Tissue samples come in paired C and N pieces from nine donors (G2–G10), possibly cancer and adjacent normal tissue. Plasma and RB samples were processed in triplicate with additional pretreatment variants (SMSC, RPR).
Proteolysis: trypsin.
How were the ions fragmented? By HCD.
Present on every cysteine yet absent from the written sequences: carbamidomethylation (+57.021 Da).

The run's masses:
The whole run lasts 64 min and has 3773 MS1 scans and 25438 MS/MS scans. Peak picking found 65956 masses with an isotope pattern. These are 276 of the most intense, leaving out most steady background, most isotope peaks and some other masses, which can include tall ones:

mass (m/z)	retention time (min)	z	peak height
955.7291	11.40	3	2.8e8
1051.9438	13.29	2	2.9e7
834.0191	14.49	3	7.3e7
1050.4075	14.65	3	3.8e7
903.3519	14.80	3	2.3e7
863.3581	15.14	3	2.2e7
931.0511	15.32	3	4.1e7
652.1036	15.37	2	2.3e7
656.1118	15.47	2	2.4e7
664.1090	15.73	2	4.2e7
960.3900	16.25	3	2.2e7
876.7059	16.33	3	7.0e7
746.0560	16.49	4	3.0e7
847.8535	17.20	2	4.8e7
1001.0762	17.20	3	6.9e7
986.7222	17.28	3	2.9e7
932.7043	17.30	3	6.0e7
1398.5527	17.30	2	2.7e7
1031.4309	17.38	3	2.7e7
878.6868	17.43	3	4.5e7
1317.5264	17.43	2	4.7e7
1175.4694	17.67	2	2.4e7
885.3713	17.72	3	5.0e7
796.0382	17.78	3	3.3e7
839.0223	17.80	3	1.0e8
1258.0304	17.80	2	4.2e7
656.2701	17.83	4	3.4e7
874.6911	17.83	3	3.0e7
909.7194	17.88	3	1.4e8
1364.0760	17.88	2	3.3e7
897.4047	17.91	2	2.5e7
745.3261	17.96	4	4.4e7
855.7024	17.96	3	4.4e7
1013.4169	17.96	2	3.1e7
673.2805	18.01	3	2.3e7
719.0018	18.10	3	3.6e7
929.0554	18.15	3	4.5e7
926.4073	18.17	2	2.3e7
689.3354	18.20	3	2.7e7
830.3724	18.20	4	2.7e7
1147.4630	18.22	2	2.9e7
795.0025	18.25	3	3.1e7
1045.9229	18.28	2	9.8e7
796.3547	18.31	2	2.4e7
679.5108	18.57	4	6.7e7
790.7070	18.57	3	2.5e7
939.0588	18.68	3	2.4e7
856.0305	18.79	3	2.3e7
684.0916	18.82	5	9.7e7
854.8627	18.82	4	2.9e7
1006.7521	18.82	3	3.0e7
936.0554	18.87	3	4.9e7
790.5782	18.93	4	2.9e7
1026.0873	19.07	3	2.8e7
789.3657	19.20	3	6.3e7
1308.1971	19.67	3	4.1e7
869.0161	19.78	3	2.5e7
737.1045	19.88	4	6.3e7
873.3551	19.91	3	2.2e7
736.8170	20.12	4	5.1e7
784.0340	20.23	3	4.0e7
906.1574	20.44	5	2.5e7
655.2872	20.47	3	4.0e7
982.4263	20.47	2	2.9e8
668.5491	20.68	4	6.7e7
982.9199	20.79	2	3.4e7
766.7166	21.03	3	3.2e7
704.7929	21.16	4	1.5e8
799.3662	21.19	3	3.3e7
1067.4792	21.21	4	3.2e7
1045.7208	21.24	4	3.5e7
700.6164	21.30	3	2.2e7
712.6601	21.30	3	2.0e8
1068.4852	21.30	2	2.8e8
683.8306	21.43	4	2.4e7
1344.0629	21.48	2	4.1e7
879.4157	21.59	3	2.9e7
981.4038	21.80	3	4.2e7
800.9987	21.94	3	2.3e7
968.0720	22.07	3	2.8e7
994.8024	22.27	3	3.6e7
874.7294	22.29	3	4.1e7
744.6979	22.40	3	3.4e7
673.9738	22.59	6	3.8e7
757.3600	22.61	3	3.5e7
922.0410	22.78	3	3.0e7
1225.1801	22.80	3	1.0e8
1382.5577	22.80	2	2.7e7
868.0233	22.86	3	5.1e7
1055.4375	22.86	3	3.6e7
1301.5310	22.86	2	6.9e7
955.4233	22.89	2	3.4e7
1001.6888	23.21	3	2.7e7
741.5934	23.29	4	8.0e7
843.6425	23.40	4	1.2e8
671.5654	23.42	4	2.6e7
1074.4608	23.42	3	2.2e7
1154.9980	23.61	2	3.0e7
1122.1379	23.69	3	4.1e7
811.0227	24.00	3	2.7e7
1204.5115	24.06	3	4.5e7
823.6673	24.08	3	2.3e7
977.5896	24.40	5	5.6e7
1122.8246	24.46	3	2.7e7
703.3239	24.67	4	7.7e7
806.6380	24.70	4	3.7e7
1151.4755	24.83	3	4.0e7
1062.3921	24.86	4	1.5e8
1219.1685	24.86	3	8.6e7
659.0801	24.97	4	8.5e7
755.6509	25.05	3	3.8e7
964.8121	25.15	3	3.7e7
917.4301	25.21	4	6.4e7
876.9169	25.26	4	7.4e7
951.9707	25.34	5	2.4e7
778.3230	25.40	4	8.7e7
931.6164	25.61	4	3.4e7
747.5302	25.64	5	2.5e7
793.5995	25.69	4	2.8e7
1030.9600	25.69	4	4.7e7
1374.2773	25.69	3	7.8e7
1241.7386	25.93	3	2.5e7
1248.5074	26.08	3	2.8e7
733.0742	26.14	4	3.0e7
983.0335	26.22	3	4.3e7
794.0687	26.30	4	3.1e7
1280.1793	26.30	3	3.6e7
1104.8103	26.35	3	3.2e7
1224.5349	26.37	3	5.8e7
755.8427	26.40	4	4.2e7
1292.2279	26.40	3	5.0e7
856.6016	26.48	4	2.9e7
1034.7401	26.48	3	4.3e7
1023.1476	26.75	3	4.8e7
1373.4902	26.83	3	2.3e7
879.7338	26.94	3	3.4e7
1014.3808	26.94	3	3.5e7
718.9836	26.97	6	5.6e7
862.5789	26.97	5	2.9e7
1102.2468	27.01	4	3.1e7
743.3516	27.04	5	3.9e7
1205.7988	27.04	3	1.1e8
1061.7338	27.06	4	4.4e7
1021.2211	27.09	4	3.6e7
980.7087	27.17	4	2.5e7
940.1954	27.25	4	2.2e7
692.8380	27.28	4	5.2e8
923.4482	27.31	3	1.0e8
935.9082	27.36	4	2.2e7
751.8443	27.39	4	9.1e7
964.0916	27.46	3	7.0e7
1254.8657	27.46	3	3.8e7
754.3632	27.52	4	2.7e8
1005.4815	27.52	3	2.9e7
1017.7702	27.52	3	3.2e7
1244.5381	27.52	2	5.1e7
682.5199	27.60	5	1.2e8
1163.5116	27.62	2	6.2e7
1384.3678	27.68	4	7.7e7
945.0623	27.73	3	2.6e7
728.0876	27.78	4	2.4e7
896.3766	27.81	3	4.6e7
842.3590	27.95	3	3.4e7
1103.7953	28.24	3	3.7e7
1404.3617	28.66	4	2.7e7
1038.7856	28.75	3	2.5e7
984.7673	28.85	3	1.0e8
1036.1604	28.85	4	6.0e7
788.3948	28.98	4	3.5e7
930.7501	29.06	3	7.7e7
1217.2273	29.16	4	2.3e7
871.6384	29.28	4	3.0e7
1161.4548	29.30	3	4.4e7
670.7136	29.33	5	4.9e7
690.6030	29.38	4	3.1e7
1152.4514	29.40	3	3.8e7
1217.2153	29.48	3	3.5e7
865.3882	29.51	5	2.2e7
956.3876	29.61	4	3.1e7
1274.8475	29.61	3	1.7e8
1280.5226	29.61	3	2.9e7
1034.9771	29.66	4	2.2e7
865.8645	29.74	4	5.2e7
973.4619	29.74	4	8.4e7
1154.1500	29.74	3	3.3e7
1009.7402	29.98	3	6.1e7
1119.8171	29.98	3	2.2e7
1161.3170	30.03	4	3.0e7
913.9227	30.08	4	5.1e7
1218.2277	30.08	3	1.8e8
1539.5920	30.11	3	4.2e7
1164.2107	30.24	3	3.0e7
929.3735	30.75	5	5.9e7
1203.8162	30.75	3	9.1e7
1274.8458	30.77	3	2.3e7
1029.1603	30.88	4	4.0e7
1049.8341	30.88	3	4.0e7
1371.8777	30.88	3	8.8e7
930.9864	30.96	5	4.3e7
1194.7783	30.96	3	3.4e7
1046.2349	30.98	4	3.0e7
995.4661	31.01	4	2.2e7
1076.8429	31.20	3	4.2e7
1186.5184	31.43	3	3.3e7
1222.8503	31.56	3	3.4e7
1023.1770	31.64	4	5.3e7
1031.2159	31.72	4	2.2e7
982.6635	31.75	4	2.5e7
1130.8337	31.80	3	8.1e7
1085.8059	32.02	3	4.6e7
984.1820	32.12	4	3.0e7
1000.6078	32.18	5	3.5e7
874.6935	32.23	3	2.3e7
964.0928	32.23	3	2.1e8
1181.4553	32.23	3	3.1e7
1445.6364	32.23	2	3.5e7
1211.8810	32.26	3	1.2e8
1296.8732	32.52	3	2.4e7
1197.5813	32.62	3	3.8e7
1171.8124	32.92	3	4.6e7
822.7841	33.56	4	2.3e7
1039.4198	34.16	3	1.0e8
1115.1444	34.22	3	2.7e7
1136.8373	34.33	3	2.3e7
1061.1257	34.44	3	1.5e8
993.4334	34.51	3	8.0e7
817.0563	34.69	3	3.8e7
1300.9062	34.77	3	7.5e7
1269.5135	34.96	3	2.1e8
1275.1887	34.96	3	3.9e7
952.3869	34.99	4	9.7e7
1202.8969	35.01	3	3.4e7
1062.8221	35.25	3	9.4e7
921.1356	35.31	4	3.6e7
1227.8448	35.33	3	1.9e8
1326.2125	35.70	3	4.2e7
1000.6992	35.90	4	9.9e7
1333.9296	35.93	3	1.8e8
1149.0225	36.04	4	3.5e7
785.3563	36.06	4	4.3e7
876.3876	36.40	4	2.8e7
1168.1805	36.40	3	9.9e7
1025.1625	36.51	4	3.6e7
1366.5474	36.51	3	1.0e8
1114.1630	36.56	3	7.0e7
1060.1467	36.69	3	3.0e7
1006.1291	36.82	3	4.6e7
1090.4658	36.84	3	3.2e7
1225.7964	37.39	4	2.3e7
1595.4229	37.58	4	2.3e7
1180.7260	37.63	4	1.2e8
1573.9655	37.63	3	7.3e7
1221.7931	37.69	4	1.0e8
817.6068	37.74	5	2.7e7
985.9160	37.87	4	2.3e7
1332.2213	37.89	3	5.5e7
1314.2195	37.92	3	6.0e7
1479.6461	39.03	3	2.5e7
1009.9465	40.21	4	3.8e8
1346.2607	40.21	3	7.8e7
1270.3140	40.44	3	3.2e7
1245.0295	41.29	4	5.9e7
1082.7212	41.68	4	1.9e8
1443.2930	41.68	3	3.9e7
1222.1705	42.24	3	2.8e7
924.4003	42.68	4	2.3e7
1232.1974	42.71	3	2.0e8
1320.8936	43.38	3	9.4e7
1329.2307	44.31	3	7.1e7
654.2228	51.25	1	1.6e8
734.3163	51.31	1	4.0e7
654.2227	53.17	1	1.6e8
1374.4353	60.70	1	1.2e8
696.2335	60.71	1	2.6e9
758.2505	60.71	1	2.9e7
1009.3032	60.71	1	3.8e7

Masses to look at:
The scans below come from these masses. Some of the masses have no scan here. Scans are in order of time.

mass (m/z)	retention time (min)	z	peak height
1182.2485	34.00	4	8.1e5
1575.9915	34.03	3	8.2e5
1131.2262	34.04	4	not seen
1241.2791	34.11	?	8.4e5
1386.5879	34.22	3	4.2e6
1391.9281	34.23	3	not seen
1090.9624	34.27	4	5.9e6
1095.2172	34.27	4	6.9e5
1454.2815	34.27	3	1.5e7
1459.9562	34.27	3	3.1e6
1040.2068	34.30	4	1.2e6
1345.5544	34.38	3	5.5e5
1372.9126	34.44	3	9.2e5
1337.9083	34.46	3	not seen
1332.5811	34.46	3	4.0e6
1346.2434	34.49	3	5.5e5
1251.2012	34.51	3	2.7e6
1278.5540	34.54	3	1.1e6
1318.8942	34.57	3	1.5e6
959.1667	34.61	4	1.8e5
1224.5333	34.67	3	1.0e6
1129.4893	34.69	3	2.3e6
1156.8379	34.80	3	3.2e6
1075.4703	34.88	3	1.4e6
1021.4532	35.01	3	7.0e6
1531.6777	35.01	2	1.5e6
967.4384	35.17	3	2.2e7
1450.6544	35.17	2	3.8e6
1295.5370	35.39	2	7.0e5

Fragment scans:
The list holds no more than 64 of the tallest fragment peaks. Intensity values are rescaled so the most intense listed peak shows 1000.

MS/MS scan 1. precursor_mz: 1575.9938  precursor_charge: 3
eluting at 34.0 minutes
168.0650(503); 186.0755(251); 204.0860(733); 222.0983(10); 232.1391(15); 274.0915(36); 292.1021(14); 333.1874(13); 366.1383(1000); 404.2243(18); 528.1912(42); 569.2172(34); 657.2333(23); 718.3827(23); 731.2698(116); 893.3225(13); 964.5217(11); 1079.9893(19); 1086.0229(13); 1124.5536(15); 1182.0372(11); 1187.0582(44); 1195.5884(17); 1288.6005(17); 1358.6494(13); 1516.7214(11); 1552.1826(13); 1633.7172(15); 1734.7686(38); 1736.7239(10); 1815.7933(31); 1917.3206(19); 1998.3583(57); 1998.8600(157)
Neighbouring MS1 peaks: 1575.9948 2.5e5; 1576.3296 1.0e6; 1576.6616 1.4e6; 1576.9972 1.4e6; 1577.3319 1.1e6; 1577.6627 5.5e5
Best match: ITPNNNGTYACFVSNLATGR, glycosylated (about 2556 Da of glycan, composition uncertain)
Confidence in the match: 90%
Assignments:
168.0650	HexNAc-2H2O
186.0755	HexNAc-H2O
204.0860	HexNAc
232.1391	y2
333.1874	y3
366.1383	HexHexNAc
404.2243	y4
528.1912	Hex2HexNAc
718.3827	y7
964.5217	y9
1124.5536	y10
1187.0582	Y1++
1195.5884	y11
1288.6005	Y2++
1358.6494	y12
1516.7214	y14

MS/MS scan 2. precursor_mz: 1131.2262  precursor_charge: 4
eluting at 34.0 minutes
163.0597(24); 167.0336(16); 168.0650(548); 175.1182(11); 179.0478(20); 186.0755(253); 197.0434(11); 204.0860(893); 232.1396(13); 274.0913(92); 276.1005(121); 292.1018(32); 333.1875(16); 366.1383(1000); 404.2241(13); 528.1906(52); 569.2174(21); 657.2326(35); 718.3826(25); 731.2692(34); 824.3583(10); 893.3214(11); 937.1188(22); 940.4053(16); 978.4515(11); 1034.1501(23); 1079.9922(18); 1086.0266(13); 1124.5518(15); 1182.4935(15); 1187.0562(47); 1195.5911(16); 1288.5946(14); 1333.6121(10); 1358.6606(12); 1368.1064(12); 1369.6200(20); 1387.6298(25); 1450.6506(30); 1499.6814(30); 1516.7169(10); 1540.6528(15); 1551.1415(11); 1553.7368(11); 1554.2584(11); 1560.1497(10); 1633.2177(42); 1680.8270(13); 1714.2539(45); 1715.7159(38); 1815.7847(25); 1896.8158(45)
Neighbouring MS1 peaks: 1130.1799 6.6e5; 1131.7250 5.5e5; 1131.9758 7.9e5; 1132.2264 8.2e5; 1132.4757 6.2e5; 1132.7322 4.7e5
Best match: ITPNNNGTYACFVSNLATGR with an N-glycan of about 2352 Da, composition not settled
Confidence in the match: 90%
Assignments:
168.0650	HexNAc-2H2O
175.1182	y1
186.0755	HexNAc-H2O
204.0860	HexNAc
232.1396	y2
274.0913	NeuAc-H2O
292.1018	NeuAc
333.1875	y3
366.1383	HexHexNAc
404.2241	y4
528.1906	Hex2HexNAc
657.2326	HexHexNAcNeuAc
718.3826	y7
978.4515	y18++
1124.5518	y10
1187.0562	Y1++
1195.5911	y11
1288.5946	Y2++
1358.6606	y12
1369.6200	Y3++
1450.6506	Y4++
1499.6814	y14-NH3
1516.7169	y14

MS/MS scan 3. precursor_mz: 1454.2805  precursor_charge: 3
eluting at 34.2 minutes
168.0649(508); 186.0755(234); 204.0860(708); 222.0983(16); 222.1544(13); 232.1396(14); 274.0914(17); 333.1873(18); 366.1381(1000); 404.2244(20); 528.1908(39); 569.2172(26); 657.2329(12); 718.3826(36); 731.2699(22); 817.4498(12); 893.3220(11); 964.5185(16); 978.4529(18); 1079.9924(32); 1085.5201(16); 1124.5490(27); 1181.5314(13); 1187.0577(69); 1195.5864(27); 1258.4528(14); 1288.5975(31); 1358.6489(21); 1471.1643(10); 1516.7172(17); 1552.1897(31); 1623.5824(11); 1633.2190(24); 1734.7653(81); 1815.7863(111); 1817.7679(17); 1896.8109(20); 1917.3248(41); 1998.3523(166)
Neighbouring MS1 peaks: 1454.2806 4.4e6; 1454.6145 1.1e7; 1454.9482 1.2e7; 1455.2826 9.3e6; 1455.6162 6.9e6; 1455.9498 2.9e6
Best match: ITPNNN[+2190.7932]GTYACFVSNLATGR
Confidence in the match: 90%
Assignments:
168.0649	HexNAc-2H2O
186.0755	HexNAc-H2O
204.0860	HexNAc
232.1396	y2
333.1873	y3
366.1381	HexHexNAc
404.2244	y4
528.1908	Hex2HexNAc
718.3826	y7
817.4498	y8
964.5185	y9
978.4529	y18++
1085.5201	Y0++
1124.5490	y10
1187.0577	Y1++
1195.5864	y11
1288.5975	Y2++
1358.6489	y12
1516.7172	y14

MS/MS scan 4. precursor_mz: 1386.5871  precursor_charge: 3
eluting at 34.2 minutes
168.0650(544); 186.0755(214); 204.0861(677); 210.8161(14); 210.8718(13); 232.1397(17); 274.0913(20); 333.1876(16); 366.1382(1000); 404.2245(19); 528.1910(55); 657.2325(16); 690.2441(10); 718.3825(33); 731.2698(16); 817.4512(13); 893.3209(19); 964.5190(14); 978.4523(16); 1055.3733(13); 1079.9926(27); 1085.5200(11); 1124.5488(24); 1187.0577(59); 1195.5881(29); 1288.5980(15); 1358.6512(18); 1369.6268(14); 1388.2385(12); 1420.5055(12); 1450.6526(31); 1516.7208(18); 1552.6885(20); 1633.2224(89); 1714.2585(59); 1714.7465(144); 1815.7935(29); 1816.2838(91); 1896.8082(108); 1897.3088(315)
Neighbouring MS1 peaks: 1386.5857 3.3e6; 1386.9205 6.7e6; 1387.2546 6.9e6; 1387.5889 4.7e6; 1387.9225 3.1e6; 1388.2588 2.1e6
Best match: ITPNNN[+1987.7138]GTYACFVSNLATGR
Confidence in the match: 90%
Assignments:
168.0650	HexNAc-2H2O
186.0755	HexNAc-H2O
204.0861	HexNAc
232.1397	y2
333.1876	y3
366.1382	HexHexNAc
404.2245	y4
528.1910	Hex2HexNAc
718.3825	y7
817.4512	y8
964.5190	y9
978.4523	y18++
1085.5200	Y0++
1124.5488	y10
1187.0577	Y1++
1195.5881	y11
1288.5980	Y2++
1358.6512	y12
1369.6268	Y3++
1450.6526	Y4++
1516.7208	y14

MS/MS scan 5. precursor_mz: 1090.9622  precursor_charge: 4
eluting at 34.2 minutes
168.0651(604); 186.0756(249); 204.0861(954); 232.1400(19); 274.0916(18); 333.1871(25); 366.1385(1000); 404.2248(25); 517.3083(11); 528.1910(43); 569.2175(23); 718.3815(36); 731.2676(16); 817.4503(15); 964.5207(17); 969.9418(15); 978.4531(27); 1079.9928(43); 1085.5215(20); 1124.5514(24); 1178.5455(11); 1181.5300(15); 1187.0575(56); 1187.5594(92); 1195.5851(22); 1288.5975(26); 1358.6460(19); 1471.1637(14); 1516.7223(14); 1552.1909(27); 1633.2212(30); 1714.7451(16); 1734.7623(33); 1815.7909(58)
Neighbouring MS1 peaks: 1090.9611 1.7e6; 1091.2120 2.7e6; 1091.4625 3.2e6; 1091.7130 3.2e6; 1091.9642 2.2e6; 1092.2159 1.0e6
Best match: ITPNNN[+2190.7932]GTYACFVSNLATGR
Confidence in the match: 90%
Assignments:
168.0651	HexNAc-2H2O
186.0756	HexNAc-H2O
204.0861	HexNAc
232.1400	y2
333.1871	y3
366.1385	HexHexNAc
404.2248	y4
517.3083	y5
528.1910	Hex2HexNAc
718.3815	y7
817.4503	y8
964.5207	y9
969.9418	y18-NH3++
978.4531	y18++
1085.5215	Y0++
1124.5514	y10
1187.0575	Y1++
1187.5594	Y1++ isotope
1195.5851	y11
1288.5975	Y2++
1358.6460	y12
1516.7223	y14

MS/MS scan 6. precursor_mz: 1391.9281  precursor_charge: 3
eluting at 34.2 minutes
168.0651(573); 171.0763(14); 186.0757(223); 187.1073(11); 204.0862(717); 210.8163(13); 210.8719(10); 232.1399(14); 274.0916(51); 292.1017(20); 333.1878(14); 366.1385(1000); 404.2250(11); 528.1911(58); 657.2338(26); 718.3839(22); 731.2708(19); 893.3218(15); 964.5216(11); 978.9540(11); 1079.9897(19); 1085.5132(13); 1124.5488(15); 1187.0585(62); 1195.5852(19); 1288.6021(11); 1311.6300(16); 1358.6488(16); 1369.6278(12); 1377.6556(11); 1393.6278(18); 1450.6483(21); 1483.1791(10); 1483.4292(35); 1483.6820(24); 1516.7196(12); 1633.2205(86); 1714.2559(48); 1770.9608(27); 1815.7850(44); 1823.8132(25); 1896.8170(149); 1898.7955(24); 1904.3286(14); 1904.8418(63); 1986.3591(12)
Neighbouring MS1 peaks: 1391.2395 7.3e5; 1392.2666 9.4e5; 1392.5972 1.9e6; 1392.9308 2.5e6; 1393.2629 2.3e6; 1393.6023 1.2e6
Best match: ITPNNNGTYACFVSNLATGR, glycosylated (about 2003 Da of glycan, composition uncertain), taking the precursor as the M+1 isotope peak
Confidence in the match: 90%
Assignments:
168.0651	HexNAc-2H2O
186.0757	HexNAc-H2O
187.1073	internal VS
204.0862	HexNAc
232.1399	y2
274.0916	NeuAc-H2O
292.1017	NeuAc
333.1878	y3
366.1385	HexHexNAc
404.2250	y4
528.1911	Hex2HexNAc
657.2338	HexHexNAcNeuAc
718.3839	y7
964.5216	y9
1085.5132	Y0++
1124.5488	y10
1187.0585	Y1++
1195.5852	y11
1288.6021	Y2++
1358.6488	y12
1369.6278	Y3++
1450.6483	Y4++
1516.7196	y14

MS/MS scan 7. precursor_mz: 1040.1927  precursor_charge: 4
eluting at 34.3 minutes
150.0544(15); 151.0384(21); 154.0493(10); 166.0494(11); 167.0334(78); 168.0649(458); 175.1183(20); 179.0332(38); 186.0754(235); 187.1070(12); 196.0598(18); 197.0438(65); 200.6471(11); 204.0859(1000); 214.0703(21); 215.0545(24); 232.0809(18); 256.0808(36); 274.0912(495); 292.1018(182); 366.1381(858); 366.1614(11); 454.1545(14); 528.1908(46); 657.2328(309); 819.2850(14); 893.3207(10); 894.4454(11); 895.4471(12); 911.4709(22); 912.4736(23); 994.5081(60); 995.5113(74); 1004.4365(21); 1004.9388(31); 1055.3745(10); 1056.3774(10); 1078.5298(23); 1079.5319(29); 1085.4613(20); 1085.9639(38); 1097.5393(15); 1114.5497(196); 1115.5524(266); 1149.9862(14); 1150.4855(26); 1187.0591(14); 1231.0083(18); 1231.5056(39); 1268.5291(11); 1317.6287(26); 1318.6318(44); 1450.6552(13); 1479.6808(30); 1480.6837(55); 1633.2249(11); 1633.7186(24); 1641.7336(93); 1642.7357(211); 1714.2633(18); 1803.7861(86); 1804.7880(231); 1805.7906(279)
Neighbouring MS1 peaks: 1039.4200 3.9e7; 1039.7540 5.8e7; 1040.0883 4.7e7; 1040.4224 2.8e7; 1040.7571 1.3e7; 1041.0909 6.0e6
Best match: no peptide assigned

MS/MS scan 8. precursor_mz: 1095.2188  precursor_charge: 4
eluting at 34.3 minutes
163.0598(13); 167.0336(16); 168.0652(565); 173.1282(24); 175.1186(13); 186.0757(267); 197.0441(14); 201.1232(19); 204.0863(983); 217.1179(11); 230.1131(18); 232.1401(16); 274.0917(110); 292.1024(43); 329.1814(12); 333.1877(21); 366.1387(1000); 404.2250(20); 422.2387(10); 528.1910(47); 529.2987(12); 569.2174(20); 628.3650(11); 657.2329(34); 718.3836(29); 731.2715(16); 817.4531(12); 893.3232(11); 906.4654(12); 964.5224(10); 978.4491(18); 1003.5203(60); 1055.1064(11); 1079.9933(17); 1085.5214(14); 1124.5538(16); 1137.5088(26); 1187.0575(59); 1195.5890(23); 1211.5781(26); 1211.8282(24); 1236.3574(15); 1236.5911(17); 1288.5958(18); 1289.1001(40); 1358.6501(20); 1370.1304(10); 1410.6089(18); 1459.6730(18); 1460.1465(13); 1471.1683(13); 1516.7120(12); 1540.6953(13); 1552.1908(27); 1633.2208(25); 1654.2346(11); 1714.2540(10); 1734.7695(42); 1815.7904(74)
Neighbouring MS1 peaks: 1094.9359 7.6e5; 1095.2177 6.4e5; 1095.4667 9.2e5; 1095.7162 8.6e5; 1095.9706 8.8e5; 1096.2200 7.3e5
Best match: ITPNNNGTYACFVSNLATGR with an N-glycan of about 2206 Da, composition not settled, taking the precursor as the M+2 isotope peak
Confidence in the match: 90%
Assignments:
168.0652	HexNAc-2H2O
175.1186	y1
186.0757	HexNAc-H2O
204.0863	HexNAc
230.1131	internal ATG
232.1401	y2
274.0917	NeuAc-H2O
292.1024	NeuAc
333.1877	y3
366.1387	HexHexNAc
404.2250	y4
528.1910	Hex2HexNAc
657.2329	HexHexNAcNeuAc
718.3836	y7
817.4531	y8
964.5224	y9
978.4491	y18++
1085.5214	Y0++
1124.5538	y10
1187.0575	Y1++
1195.5890	y11
1288.5958	Y2++
1289.1001	Y2++ isotope
1358.6501	y12
1516.7120	y14

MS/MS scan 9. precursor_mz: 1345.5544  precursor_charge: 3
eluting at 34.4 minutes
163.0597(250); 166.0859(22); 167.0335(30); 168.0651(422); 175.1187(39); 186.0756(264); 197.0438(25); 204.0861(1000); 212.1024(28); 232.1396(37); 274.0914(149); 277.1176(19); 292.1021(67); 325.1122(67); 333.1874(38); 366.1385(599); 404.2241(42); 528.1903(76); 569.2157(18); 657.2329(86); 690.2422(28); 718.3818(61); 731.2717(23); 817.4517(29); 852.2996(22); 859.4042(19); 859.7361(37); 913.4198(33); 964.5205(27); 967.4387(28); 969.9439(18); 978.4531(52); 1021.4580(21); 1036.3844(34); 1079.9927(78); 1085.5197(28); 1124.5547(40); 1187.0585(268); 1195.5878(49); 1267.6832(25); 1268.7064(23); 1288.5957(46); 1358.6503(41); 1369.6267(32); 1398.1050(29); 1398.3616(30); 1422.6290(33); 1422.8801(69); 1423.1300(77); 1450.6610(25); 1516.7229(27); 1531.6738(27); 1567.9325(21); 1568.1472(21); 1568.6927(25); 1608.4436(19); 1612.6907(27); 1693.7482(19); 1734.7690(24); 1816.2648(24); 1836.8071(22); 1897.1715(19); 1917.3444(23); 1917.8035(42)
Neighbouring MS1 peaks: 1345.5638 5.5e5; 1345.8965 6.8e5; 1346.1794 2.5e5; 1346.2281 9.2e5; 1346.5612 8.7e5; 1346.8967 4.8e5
Best match: ITPNNNGTYACFVSNLATGR carrying about 1865 Da of N-glycan of unsettled composition
Confidence in the match: 90%
Assignments:
168.0651	HexNAc-2H2O
175.1187	y1
186.0756	HexNAc-H2O
204.0861	HexNAc
212.1024	internal PN
232.1396	y2
333.1874	y3
366.1385	HexHexNAc
404.2241	y4
528.1903	Hex2HexNAc
718.3818	y7
817.4517	y8
859.4042	Y2+++
859.7361	Y2+++ isotope
913.4198	Y3+++
964.5205	y9
967.4387	Y4+++
969.9439	y18-NH3++
978.4531	y18++
1021.4580	Y5+++
1085.5197	Y0++
1124.5547	y10
1187.0585	Y1++
1195.5878	y11
1288.5957	Y2++
1358.6503	y12
1369.6267	Y3++
1450.6610	Y4++
1516.7229	y14
1531.6738	Y5++

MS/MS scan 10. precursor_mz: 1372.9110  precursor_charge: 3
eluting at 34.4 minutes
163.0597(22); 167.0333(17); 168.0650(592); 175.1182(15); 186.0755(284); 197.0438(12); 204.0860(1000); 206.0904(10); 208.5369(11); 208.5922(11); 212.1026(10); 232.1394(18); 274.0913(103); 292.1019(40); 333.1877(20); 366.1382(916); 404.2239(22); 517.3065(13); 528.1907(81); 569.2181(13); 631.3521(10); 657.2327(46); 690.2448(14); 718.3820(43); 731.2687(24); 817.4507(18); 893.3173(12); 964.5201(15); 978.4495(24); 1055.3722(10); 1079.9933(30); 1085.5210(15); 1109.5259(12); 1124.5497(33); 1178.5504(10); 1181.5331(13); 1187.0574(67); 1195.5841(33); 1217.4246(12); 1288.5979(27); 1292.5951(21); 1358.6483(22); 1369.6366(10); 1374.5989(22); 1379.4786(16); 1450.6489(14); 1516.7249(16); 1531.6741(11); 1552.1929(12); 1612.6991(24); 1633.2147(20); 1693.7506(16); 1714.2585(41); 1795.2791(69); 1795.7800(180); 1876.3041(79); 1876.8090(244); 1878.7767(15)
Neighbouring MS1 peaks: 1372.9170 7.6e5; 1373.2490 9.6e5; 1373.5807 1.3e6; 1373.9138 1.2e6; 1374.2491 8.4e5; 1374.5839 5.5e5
Best match: ITPNNNGTYACFVSNLATGR with an N-glycan of about 1947 Da, composition not settled
Confidence in the match: 90%
Assignments:
168.0650	HexNAc-2H2O
175.1182	y1
186.0755	HexNAc-H2O
204.0860	HexNAc
212.1026	internal PN
232.1394	y2
333.1877	y3
366.1382	HexHexNAc
404.2239	y4
517.3065	y5
528.1907	Hex2HexNAc
631.3521	y6
718.3820	y7
817.4507	y8
964.5201	y9
978.4495	y18++
1085.5210	Y0++
1124.5497	y10
1178.5504	y11-NH3
1187.0574	Y1++
1195.5841	y11
1288.5979	Y2++
1358.6483	y12
1450.6489	Y4++
1516.7249	y14
1531.6741	Y5++

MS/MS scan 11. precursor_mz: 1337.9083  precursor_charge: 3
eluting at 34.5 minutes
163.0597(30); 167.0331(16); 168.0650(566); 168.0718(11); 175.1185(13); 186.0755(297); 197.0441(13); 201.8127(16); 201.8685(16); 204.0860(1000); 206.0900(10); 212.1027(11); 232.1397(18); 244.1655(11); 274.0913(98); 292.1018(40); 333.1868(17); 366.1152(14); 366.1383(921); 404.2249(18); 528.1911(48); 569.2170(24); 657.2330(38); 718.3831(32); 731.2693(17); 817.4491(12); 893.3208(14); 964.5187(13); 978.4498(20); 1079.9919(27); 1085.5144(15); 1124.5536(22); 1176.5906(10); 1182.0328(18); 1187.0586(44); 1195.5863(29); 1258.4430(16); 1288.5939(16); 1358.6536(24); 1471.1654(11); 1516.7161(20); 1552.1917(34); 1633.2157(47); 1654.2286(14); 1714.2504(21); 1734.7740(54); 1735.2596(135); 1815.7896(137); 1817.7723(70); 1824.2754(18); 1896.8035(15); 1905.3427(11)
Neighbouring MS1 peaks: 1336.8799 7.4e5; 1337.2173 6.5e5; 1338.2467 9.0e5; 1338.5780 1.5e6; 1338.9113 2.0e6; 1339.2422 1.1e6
Best match: ITPNNNGTYACFVSNLATGR carrying about 1841 Da of N-glycan of unsettled composition, taking the precursor as the M+1 isotope peak
Confidence in the match: 90%
Assignments:
168.0650	HexNAc-2H2O
175.1185	y1
186.0755	HexNAc-H2O
204.0860	HexNAc
212.1027	internal PN
232.1397	y2
274.0913	NeuAc-H2O
292.1018	NeuAc
333.1868	y3
366.1383	HexHexNAc
404.2249	y4
528.1911	Hex2HexNAc
657.2330	HexHexNAcNeuAc
718.3831	y7
817.4491	y8
964.5187	y9
978.4498	y18++
1085.5144	Y0++
1124.5536	y10
1187.0586	Y1++
1195.5863	y11
1288.5939	Y2++
1358.6536	y12
1516.7161	y14

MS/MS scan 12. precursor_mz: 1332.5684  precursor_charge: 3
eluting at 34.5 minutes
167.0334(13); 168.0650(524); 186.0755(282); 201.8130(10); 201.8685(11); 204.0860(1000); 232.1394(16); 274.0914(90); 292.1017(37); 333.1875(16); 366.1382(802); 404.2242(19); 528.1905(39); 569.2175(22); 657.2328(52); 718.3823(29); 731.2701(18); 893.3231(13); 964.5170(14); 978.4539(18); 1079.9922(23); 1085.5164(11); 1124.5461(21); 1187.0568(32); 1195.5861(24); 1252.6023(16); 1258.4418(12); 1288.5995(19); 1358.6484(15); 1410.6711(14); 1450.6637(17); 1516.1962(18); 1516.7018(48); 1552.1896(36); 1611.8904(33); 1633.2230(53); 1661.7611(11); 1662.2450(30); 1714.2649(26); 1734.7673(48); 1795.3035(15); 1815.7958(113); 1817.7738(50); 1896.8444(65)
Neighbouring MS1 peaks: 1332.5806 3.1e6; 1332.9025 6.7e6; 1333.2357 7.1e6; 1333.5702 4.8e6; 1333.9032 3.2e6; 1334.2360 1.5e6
Best match: ITPNNNGTYACFVSNLATGR plus an N-glycan near 1826 Da; its composition is open
Confidence in the match: 90%
Assignments:
168.0650	HexNAc-2H2O
186.0755	HexNAc-H2O
204.0860	HexNAc
232.1394	y2
333.1875	y3
366.1382	HexHexNAc
404.2242	y4
528.1905	Hex2HexNAc
718.3823	y7
964.5170	y9
978.4539	y18++
1085.5164	Y0++
1124.5461	y10
1187.0568	Y1++
1195.5861	y11
1288.5995	Y2++
1358.6484	y12

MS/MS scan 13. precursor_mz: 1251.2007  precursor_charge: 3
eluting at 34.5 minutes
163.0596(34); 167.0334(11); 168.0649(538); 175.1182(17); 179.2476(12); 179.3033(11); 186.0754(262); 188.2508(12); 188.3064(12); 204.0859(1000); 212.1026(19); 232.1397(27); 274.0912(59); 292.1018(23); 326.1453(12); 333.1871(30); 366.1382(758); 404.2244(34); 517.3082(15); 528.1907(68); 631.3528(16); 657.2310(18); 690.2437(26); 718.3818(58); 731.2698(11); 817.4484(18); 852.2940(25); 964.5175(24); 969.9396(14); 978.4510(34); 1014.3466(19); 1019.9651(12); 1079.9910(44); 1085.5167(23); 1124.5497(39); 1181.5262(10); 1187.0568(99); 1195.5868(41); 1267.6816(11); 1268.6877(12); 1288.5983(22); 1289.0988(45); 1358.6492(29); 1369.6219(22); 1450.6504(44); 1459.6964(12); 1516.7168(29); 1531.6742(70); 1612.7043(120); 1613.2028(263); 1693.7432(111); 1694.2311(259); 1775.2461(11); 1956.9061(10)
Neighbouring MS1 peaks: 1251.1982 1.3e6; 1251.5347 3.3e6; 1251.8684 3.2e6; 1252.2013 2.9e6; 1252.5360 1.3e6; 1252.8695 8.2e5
Best match: ITPNNNGTYACFVSNLATGR plus an N-glycan near 1582 Da; its composition is open
Confidence in the match: 90%
Assignments:
168.0649	HexNAc-2H2O
175.1182	y1
186.0754	HexNAc-H2O
204.0859	HexNAc
212.1026	internal PN
232.1397	y2
326.1453	internal PNN
333.1871	y3
366.1382	HexHexNAc
404.2244	y4
517.3082	y5
528.1907	Hex2HexNAc
631.3528	y6
718.3818	y7
817.4484	y8
964.5175	y9
969.9396	y18-NH3++
978.4510	y18++
1019.9651	y19-H2O++
1085.5167	Y0++
1124.5497	y10
1187.0568	Y1++
1195.5868	y11
1288.5983	Y2++
1289.0988	Y2++ isotope
1358.6492	y12
1369.6219	Y3++
1450.6504	Y4++
1459.6964	y13
1516.7168	y14
1531.6742	Y5++

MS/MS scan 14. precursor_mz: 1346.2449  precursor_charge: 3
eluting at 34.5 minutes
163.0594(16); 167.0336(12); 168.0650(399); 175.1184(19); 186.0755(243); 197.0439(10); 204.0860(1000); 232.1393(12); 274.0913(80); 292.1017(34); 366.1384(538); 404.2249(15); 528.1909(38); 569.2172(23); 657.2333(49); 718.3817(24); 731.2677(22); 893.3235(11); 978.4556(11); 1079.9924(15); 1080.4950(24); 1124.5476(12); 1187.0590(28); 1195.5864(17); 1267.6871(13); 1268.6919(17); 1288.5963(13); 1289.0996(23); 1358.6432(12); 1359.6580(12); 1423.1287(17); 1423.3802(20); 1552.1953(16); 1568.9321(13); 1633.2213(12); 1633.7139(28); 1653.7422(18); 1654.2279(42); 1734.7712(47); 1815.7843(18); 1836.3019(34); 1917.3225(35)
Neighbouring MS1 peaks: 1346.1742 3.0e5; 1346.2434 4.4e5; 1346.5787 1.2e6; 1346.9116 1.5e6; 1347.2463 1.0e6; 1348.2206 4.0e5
Best match: ITPNNNGTYACFVSNLATGR carrying about 1867 Da of N-glycan of unsettled composition
Confidence in the match: 90%
Assignments:
168.0650	HexNAc-2H2O
175.1184	y1
186.0755	HexNAc-H2O
204.0860	HexNAc
232.1393	y2
366.1384	HexHexNAc
404.2249	y4
528.1909	Hex2HexNAc
718.3817	y7
978.4556	y18++
1124.5476	y10
1187.0590	Y1++
1195.5864	y11
1288.5963	Y2++
1289.0996	Y2++ isotope
1358.6432	y12
1359.6580	y12 isotope

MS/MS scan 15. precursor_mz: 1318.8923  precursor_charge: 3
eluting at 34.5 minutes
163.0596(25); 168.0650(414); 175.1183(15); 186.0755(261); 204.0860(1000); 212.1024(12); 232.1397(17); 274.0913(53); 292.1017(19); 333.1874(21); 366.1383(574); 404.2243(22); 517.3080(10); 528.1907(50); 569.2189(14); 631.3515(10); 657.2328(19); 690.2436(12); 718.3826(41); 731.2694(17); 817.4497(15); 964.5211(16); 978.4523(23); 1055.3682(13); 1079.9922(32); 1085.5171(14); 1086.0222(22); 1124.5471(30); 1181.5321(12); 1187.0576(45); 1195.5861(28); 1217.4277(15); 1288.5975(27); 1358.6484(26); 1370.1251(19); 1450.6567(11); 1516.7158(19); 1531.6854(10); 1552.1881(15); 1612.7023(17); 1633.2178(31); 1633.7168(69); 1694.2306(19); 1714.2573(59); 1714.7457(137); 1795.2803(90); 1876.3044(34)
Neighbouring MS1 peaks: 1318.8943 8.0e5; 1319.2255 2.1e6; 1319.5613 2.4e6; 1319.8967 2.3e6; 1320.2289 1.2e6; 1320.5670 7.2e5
Best match: ITPNNNGTYACFVSNLATGR with an N-glycan of about 1785 Da, composition not settled
Confidence in the match: 90%
Assignments:
168.0650	HexNAc-2H2O
175.1183	y1
186.0755	HexNAc-H2O
204.0860	HexNAc
212.1024	internal PN
232.1397	y2
333.1874	y3
366.1383	HexHexNAc
404.2243	y4
517.3080	y5
528.1907	Hex2HexNAc
631.3515	y6
718.3826	y7
817.4497	y8
964.5211	y9
978.4523	y18++
1085.5171	Y0++
1086.0222	Y0++ isotope
1124.5471	y10
1187.0576	Y1++
1195.5861	y11
1288.5975	Y2++
1358.6484	y12
1450.6567	Y4++
1516.7158	y14
1531.6854	Y5++

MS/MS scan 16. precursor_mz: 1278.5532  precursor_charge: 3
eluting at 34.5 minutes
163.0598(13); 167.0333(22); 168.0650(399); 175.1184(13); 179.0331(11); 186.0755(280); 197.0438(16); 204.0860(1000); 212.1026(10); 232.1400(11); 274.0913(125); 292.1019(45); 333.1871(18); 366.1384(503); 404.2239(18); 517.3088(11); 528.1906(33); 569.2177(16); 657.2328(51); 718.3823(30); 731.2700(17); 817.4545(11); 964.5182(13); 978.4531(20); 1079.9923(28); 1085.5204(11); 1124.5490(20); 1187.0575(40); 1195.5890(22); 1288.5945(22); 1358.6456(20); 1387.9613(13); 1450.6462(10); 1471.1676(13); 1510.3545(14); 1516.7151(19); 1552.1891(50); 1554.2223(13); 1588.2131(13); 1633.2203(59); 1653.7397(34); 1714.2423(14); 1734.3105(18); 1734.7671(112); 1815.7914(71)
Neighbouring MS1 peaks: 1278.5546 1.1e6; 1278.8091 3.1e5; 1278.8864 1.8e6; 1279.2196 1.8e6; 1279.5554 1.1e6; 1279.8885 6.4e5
Best match: ITPNNNGTYACFVSNLATGR carrying about 1664 Da of N-glycan of unsettled composition
Confidence in the match: 90%
Assignments:
168.0650	HexNAc-2H2O
175.1184	y1
186.0755	HexNAc-H2O
204.0860	HexNAc
212.1026	internal PN
232.1400	y2
333.1871	y3
366.1384	HexHexNAc
404.2239	y4
517.3088	y5
528.1906	Hex2HexNAc
718.3823	y7
817.4545	y8
964.5182	y9
978.4531	y18++
1085.5204	Y0++
1124.5490	y10
1187.0575	Y1++
1195.5890	y11
1288.5945	Y2++
1358.6456	y12
1450.6462	Y4++
1516.7151	y14
1653.7397	b15

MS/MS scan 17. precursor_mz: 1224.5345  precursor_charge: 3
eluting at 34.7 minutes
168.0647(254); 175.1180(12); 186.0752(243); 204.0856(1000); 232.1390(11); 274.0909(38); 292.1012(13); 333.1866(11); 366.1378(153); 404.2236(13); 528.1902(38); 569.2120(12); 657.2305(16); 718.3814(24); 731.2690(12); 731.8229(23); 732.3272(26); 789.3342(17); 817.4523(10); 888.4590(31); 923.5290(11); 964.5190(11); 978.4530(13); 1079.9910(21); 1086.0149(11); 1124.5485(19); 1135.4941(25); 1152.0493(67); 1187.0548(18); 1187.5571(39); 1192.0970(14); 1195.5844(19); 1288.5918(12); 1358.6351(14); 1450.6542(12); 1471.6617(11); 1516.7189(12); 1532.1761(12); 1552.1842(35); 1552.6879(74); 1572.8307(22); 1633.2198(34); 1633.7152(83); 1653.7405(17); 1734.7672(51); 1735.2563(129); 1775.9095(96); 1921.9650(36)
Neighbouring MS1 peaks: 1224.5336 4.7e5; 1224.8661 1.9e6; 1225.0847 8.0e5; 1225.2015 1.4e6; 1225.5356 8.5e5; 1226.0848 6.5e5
Best match: ITPNNNGTYACFVSNLATGR plus an N-glycan near 1502 Da; its composition is open
Confidence in the match: 90%
Assignments:
168.0647	HexNAc-2H2O
175.1180	y1
186.0752	HexNAc-H2O
204.0856	HexNAc
232.1390	y2
333.1866	y3
366.1378	HexHexNAc
404.2236	y4
528.1902	Hex2HexNAc
718.3814	y7
817.4523	y8
964.5190	y9
978.4530	y18++
1124.5485	y10
1187.0548	Y1++
1187.5571	Y1++ isotope
1195.5844	y11
1288.5918	Y2++
1358.6351	y12
1450.6542	Y4++
1516.7189	y14
1653.7405	b15

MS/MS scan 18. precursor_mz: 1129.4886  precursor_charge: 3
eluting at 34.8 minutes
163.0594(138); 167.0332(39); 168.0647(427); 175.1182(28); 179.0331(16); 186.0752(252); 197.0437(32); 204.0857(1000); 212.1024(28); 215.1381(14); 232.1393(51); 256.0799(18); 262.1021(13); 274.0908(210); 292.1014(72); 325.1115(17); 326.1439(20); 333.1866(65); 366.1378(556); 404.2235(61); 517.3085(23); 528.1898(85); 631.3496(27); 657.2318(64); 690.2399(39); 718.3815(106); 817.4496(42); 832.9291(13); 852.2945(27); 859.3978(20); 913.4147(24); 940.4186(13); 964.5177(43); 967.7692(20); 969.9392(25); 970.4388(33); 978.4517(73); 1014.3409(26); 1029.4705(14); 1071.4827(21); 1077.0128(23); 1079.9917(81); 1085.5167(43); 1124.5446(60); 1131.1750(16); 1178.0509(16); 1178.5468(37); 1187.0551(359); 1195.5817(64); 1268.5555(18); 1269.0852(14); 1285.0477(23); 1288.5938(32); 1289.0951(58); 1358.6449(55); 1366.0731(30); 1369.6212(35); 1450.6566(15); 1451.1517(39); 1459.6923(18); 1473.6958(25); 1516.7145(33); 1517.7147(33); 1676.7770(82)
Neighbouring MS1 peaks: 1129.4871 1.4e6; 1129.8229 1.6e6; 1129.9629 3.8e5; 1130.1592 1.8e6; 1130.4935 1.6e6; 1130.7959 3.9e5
Best match: ITPNNNGTYACFVSNLATGR, glycosylated (about 1216 Da of glycan, composition uncertain)
Confidence in the match: 90%
Assignments:
168.0647	HexNAc-2H2O
175.1182	y1
186.0752	HexNAc-H2O
204.0857	HexNAc
212.1024	internal PN
215.1381	b2
232.1393	y2
326.1439	internal PNN
333.1866	y3
366.1378	HexHexNAc
404.2235	y4
517.3085	y5
528.1898	Hex2HexNAc
631.3496	y6
718.3815	y7
817.4496	y8
859.3978	Y2+++
913.4147	Y3+++
964.5177	y9
969.9392	y18-NH3++
970.4388	y18-NH3++ isotope
978.4517	y18++
1085.5167	Y0++
1124.5446	y10
1178.5468	y11-NH3
1187.0551	Y1++
1195.5817	y11
1288.5938	Y2++
1289.0951	Y2++ isotope
1358.6449	y12
1369.6212	Y3++
1450.6566	Y4++
1451.1517	Y4++ isotope
1459.6923	y13
1516.7145	y14
1517.7147	y14 isotope

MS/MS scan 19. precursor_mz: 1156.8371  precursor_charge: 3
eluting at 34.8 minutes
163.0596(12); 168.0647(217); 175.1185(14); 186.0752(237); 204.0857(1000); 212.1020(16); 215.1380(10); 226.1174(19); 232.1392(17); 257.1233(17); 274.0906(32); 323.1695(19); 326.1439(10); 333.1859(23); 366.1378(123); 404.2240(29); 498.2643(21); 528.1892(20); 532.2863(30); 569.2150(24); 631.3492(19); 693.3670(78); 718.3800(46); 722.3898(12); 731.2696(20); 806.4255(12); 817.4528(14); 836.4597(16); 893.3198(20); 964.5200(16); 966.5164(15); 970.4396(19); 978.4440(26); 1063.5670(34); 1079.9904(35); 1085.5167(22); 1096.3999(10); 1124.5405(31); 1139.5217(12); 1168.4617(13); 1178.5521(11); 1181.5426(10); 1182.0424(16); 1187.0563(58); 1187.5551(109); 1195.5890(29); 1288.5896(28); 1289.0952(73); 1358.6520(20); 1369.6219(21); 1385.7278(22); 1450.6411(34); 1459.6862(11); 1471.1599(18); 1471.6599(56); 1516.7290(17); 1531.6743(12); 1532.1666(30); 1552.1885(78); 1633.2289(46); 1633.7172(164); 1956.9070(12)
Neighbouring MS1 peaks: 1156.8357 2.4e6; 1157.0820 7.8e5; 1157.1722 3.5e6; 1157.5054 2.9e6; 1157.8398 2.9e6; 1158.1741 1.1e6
Best match: ITPNNN[+1298.4760]GTYACFVSNLATGR
Confidence in the match: 90%
Assignments:
168.0647	HexNAc-2H2O
175.1185	y1
186.0752	HexNAc-H2O
204.0857	HexNAc
212.1020	internal PN
215.1380	b2
232.1392	y2
326.1439	internal PNN
333.1859	y3
366.1378	HexHexNAc
404.2240	y4
528.1892	Hex2HexNAc
631.3492	y6
718.3800	y7
817.4528	y8
964.5200	y9
978.4440	y18++
1085.5167	Y0++
1124.5405	y10
1178.5521	y11-NH3
1187.0563	Y1++
1187.5551	Y1++ isotope
1195.5890	y11
1288.5896	Y2++
1289.0952	Y2++ isotope
1358.6520	y12
1369.6219	Y3++
1450.6411	Y4++
1459.6862	y13
1516.7290	y14
1531.6743	Y5++
1532.1666	Y5++ isotope

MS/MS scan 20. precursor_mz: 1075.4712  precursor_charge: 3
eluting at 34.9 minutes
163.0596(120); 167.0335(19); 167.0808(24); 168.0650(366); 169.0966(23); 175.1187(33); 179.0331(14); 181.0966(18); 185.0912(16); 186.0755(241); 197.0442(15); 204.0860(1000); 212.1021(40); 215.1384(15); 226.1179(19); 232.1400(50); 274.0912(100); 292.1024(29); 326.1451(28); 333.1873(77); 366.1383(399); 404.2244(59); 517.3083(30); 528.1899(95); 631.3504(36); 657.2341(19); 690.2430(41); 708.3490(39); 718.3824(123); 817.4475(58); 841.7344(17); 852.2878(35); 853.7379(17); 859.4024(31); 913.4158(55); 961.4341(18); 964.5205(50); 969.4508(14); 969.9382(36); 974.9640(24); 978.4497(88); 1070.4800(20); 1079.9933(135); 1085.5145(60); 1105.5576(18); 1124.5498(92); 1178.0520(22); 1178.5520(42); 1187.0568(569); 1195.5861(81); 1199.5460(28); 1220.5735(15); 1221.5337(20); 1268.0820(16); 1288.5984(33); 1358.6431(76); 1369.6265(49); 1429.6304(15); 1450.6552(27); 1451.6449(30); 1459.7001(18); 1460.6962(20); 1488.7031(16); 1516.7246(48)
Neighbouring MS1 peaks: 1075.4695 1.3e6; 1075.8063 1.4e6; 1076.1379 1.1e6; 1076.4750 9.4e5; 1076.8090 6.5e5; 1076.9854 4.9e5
Best match: ITPNNNGTYACFVSNLATGR with an N-glycan of about 1054 Da, composition not settled
Confidence in the match: 90%
Assignments:
168.0650	HexNAc-2H2O
175.1187	y1
186.0755	HexNAc-H2O
204.0860	HexNAc
212.1021	internal PN
215.1384	b2
232.1400	y2
326.1451	internal PNN
333.1873	y3
366.1383	HexHexNAc
404.2244	y4
517.3083	y5
528.1899	Hex2HexNAc
631.3504	y6
718.3824	y7
817.4475	y8
859.4024	Y2+++
913.4158	Y3+++
964.5205	y9
969.4508	y18-H2O++
969.9382	y18-NH3++
978.4497	y18++
1085.5145	Y0++
1124.5498	y10
1178.5520	y11-NH3
1187.0568	Y1++
1195.5861	y11
1288.5984	Y2++
1358.6431	y12
1369.6265	Y3++
1450.6552	Y4++
1459.7001	y13
1460.6962	y13 isotope
1516.7246	y14

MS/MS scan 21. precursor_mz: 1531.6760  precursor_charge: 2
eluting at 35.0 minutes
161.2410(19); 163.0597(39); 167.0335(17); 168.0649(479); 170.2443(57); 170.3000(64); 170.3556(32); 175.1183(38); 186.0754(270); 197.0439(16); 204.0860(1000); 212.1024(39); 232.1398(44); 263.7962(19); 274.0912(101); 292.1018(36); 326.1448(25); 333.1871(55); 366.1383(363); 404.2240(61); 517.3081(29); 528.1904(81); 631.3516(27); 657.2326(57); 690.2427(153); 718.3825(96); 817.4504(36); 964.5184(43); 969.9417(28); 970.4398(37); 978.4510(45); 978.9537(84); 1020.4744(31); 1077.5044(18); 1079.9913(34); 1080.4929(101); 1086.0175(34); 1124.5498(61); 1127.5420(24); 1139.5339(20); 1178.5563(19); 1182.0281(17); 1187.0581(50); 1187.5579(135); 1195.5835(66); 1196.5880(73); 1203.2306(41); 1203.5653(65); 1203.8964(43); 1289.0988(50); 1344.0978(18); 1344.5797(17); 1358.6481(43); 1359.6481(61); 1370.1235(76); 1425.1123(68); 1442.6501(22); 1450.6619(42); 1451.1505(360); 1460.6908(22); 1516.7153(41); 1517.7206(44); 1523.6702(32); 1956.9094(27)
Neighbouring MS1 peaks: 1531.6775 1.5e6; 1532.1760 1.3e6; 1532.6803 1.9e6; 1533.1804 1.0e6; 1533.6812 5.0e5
Best match: ITPNNNGTYACFVSNLATGR carrying about 892 Da of N-glycan of unsettled composition
Confidence in the match: 90%
Assignments:
168.0649	HexNAc-2H2O
175.1183	y1
186.0754	HexNAc-H2O
204.0860	HexNAc
212.1024	internal PN
232.1398	y2
326.1448	internal PNN
333.1871	y3
366.1383	HexHexNAc
404.2240	y4
517.3081	y5
528.1904	Hex2HexNAc
631.3516	y6
718.3825	y7
817.4504	y8
964.5184	y9
969.9417	y18-NH3++
970.4398	y18-NH3++ isotope
978.4510	y18++
978.9537	y18++ isotope
1124.5498	y10
1178.5563	y11-NH3
1187.0581	Y1++
1187.5579	Y1++ isotope
1195.5835	y11
1196.5880	y11 isotope
1358.6481	y12
1359.6481	y12 isotope
1450.6619	Y4++
1516.7153	y14
1517.7206	y14 isotope

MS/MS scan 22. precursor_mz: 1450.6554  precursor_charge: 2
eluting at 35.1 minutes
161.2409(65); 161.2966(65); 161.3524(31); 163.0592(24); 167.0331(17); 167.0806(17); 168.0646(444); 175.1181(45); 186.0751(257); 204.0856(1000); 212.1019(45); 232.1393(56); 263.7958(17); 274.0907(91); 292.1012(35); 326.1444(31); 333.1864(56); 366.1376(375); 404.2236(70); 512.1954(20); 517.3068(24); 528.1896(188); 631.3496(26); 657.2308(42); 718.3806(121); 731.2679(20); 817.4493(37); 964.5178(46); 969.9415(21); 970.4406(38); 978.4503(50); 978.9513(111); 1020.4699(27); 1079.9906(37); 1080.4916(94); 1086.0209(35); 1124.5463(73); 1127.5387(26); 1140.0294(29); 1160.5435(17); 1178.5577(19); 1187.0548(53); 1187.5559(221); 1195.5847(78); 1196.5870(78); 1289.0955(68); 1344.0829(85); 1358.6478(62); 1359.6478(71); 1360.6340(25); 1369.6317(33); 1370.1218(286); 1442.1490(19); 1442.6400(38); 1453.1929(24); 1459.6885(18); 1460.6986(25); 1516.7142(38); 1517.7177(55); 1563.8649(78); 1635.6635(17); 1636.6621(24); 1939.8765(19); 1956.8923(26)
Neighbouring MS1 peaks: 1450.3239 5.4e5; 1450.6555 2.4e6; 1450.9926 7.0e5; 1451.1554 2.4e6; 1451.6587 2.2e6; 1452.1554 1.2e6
Best match: ITPNNNGTYACFVSNLATGR, glycosylated (about 730 Da of glycan, composition uncertain)
Confidence in the match: 90%
Assignments:
168.0646	HexNAc-2H2O
175.1181	y1
186.0751	HexNAc-H2O
204.0856	HexNAc
212.1019	internal PN
232.1393	y2
326.1444	internal PNN
333.1864	y3
366.1376	HexHexNAc
404.2236	y4
517.3068	y5
528.1896	Hex2HexNAc
631.3496	y6
718.3806	y7
817.4493	y8
964.5178	y9
969.9415	y18-NH3++
970.4406	y18-NH3++ isotope
978.4503	y18++
978.9513	y18++ isotope
1020.4699	y19-NH3++
1124.5463	y10
1178.5577	y11-NH3
1187.0548	Y1++
1195.5847	y11
1196.5870	y11 isotope
1358.6478	y12
1359.6478	y12 isotope
1369.6317	Y3++
1459.6885	y13
1460.6986	y13 isotope
1516.7142	y14
1517.7177	y14 isotope

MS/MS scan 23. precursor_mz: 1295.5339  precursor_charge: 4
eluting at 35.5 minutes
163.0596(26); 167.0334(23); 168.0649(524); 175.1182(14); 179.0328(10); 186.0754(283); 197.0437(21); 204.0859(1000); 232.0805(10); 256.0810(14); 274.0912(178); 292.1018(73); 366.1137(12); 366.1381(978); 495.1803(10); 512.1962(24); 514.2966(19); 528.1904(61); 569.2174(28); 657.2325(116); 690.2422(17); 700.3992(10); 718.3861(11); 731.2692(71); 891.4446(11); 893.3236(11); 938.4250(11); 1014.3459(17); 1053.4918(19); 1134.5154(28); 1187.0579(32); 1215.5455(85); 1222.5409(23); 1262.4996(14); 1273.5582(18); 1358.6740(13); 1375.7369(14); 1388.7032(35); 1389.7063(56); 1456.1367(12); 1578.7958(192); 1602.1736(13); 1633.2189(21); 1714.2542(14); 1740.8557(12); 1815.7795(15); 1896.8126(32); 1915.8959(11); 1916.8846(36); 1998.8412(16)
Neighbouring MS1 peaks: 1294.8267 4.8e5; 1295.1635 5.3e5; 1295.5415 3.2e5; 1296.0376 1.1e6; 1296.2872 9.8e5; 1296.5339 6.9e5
Best match: unassigned

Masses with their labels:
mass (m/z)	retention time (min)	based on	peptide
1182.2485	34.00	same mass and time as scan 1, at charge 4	ITPNNNGTYACFVSNLATGR plus an N-glycan near 2556 Da; its composition is open
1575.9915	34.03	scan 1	ITPNNNGTYACFVSNLATGR carrying about 2556 Da of N-glycan of unsettled composition
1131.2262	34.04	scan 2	ITPNNNGTYACFVSNLATGR with an N-glycan of about 2352 Da, composition not settled
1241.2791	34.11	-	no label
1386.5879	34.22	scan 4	ITPNNN[+1987.7138]GTYACFVSNLATGR
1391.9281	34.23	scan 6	ITPNNNGTYACFVSNLATGR carrying about 2003 Da of N-glycan of unsettled composition, taking the precursor as the M+1 isotope peak
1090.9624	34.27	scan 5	ITPNNN[+2190.7932]GTYACFVSNLATGR
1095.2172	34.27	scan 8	ITPNNNGTYACFVSNLATGR, glycosylated (about 2206 Da of glycan, composition uncertain), taking the precursor as the M+2 isotope peak
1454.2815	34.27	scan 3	ITPNNN[+2190.7932]GTYACFVSNLATGR
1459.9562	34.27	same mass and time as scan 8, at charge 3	ITPNNNGTYACFVSNLATGR carrying about 2206 Da of N-glycan of unsettled composition, taking the precursor as the M+2 isotope peak
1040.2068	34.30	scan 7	no label
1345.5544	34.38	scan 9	ITPNNNGTYACFVSNLATGR with an N-glycan of about 1865 Da, composition not settled
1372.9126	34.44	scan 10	ITPNNNGTYACFVSNLATGR carrying about 1947 Da of N-glycan of unsettled composition
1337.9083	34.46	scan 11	ITPNNNGTYACFVSNLATGR plus an N-glycan near 1841 Da; its composition is open, taking the precursor as the M+1 isotope peak
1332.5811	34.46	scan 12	ITPNNNGTYACFVSNLATGR with an N-glycan of about 1826 Da, composition not settled
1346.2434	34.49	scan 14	ITPNNNGTYACFVSNLATGR carrying about 1867 Da of N-glycan of unsettled composition
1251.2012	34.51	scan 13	ITPNNNGTYACFVSNLATGR with an N-glycan of about 1582 Da, composition not settled
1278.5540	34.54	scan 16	ITPNNNGTYACFVSNLATGR plus an N-glycan near 1664 Da; its composition is open
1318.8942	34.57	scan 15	ITPNNNGTYACFVSNLATGR carrying about 1785 Da of N-glycan of unsettled composition
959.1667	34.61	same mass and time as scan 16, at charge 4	ITPNNNGTYACFVSNLATGR plus an N-glycan near 1664 Da; its composition is open
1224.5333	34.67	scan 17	ITPNNNGTYACFVSNLATGR carrying about 1502 Da of N-glycan of unsettled composition
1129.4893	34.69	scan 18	ITPNNNGTYACFVSNLATGR plus an N-glycan near 1216 Da; its composition is open
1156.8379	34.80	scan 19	ITPNNN[+1298.4760]GTYACFVSNLATGR
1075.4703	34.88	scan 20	ITPNNNGTYACFVSNLATGR, glycosylated (about 1054 Da of glycan, composition uncertain)
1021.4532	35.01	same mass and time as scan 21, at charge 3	ITPNNNGTYACFVSNLATGR with an N-glycan of about 892 Da, composition not settled
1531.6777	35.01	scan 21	ITPNNNGTYACFVSNLATGR carrying about 892 Da of N-glycan of unsettled composition
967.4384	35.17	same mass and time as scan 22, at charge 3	ITPNNNGTYACFVSNLATGR, glycosylated (about 730 Da of glycan, composition uncertain)
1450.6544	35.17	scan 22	ITPNNNGTYACFVSNLATGR, glycosylated (about 730 Da of glycan, composition uncertain)
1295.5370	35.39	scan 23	no label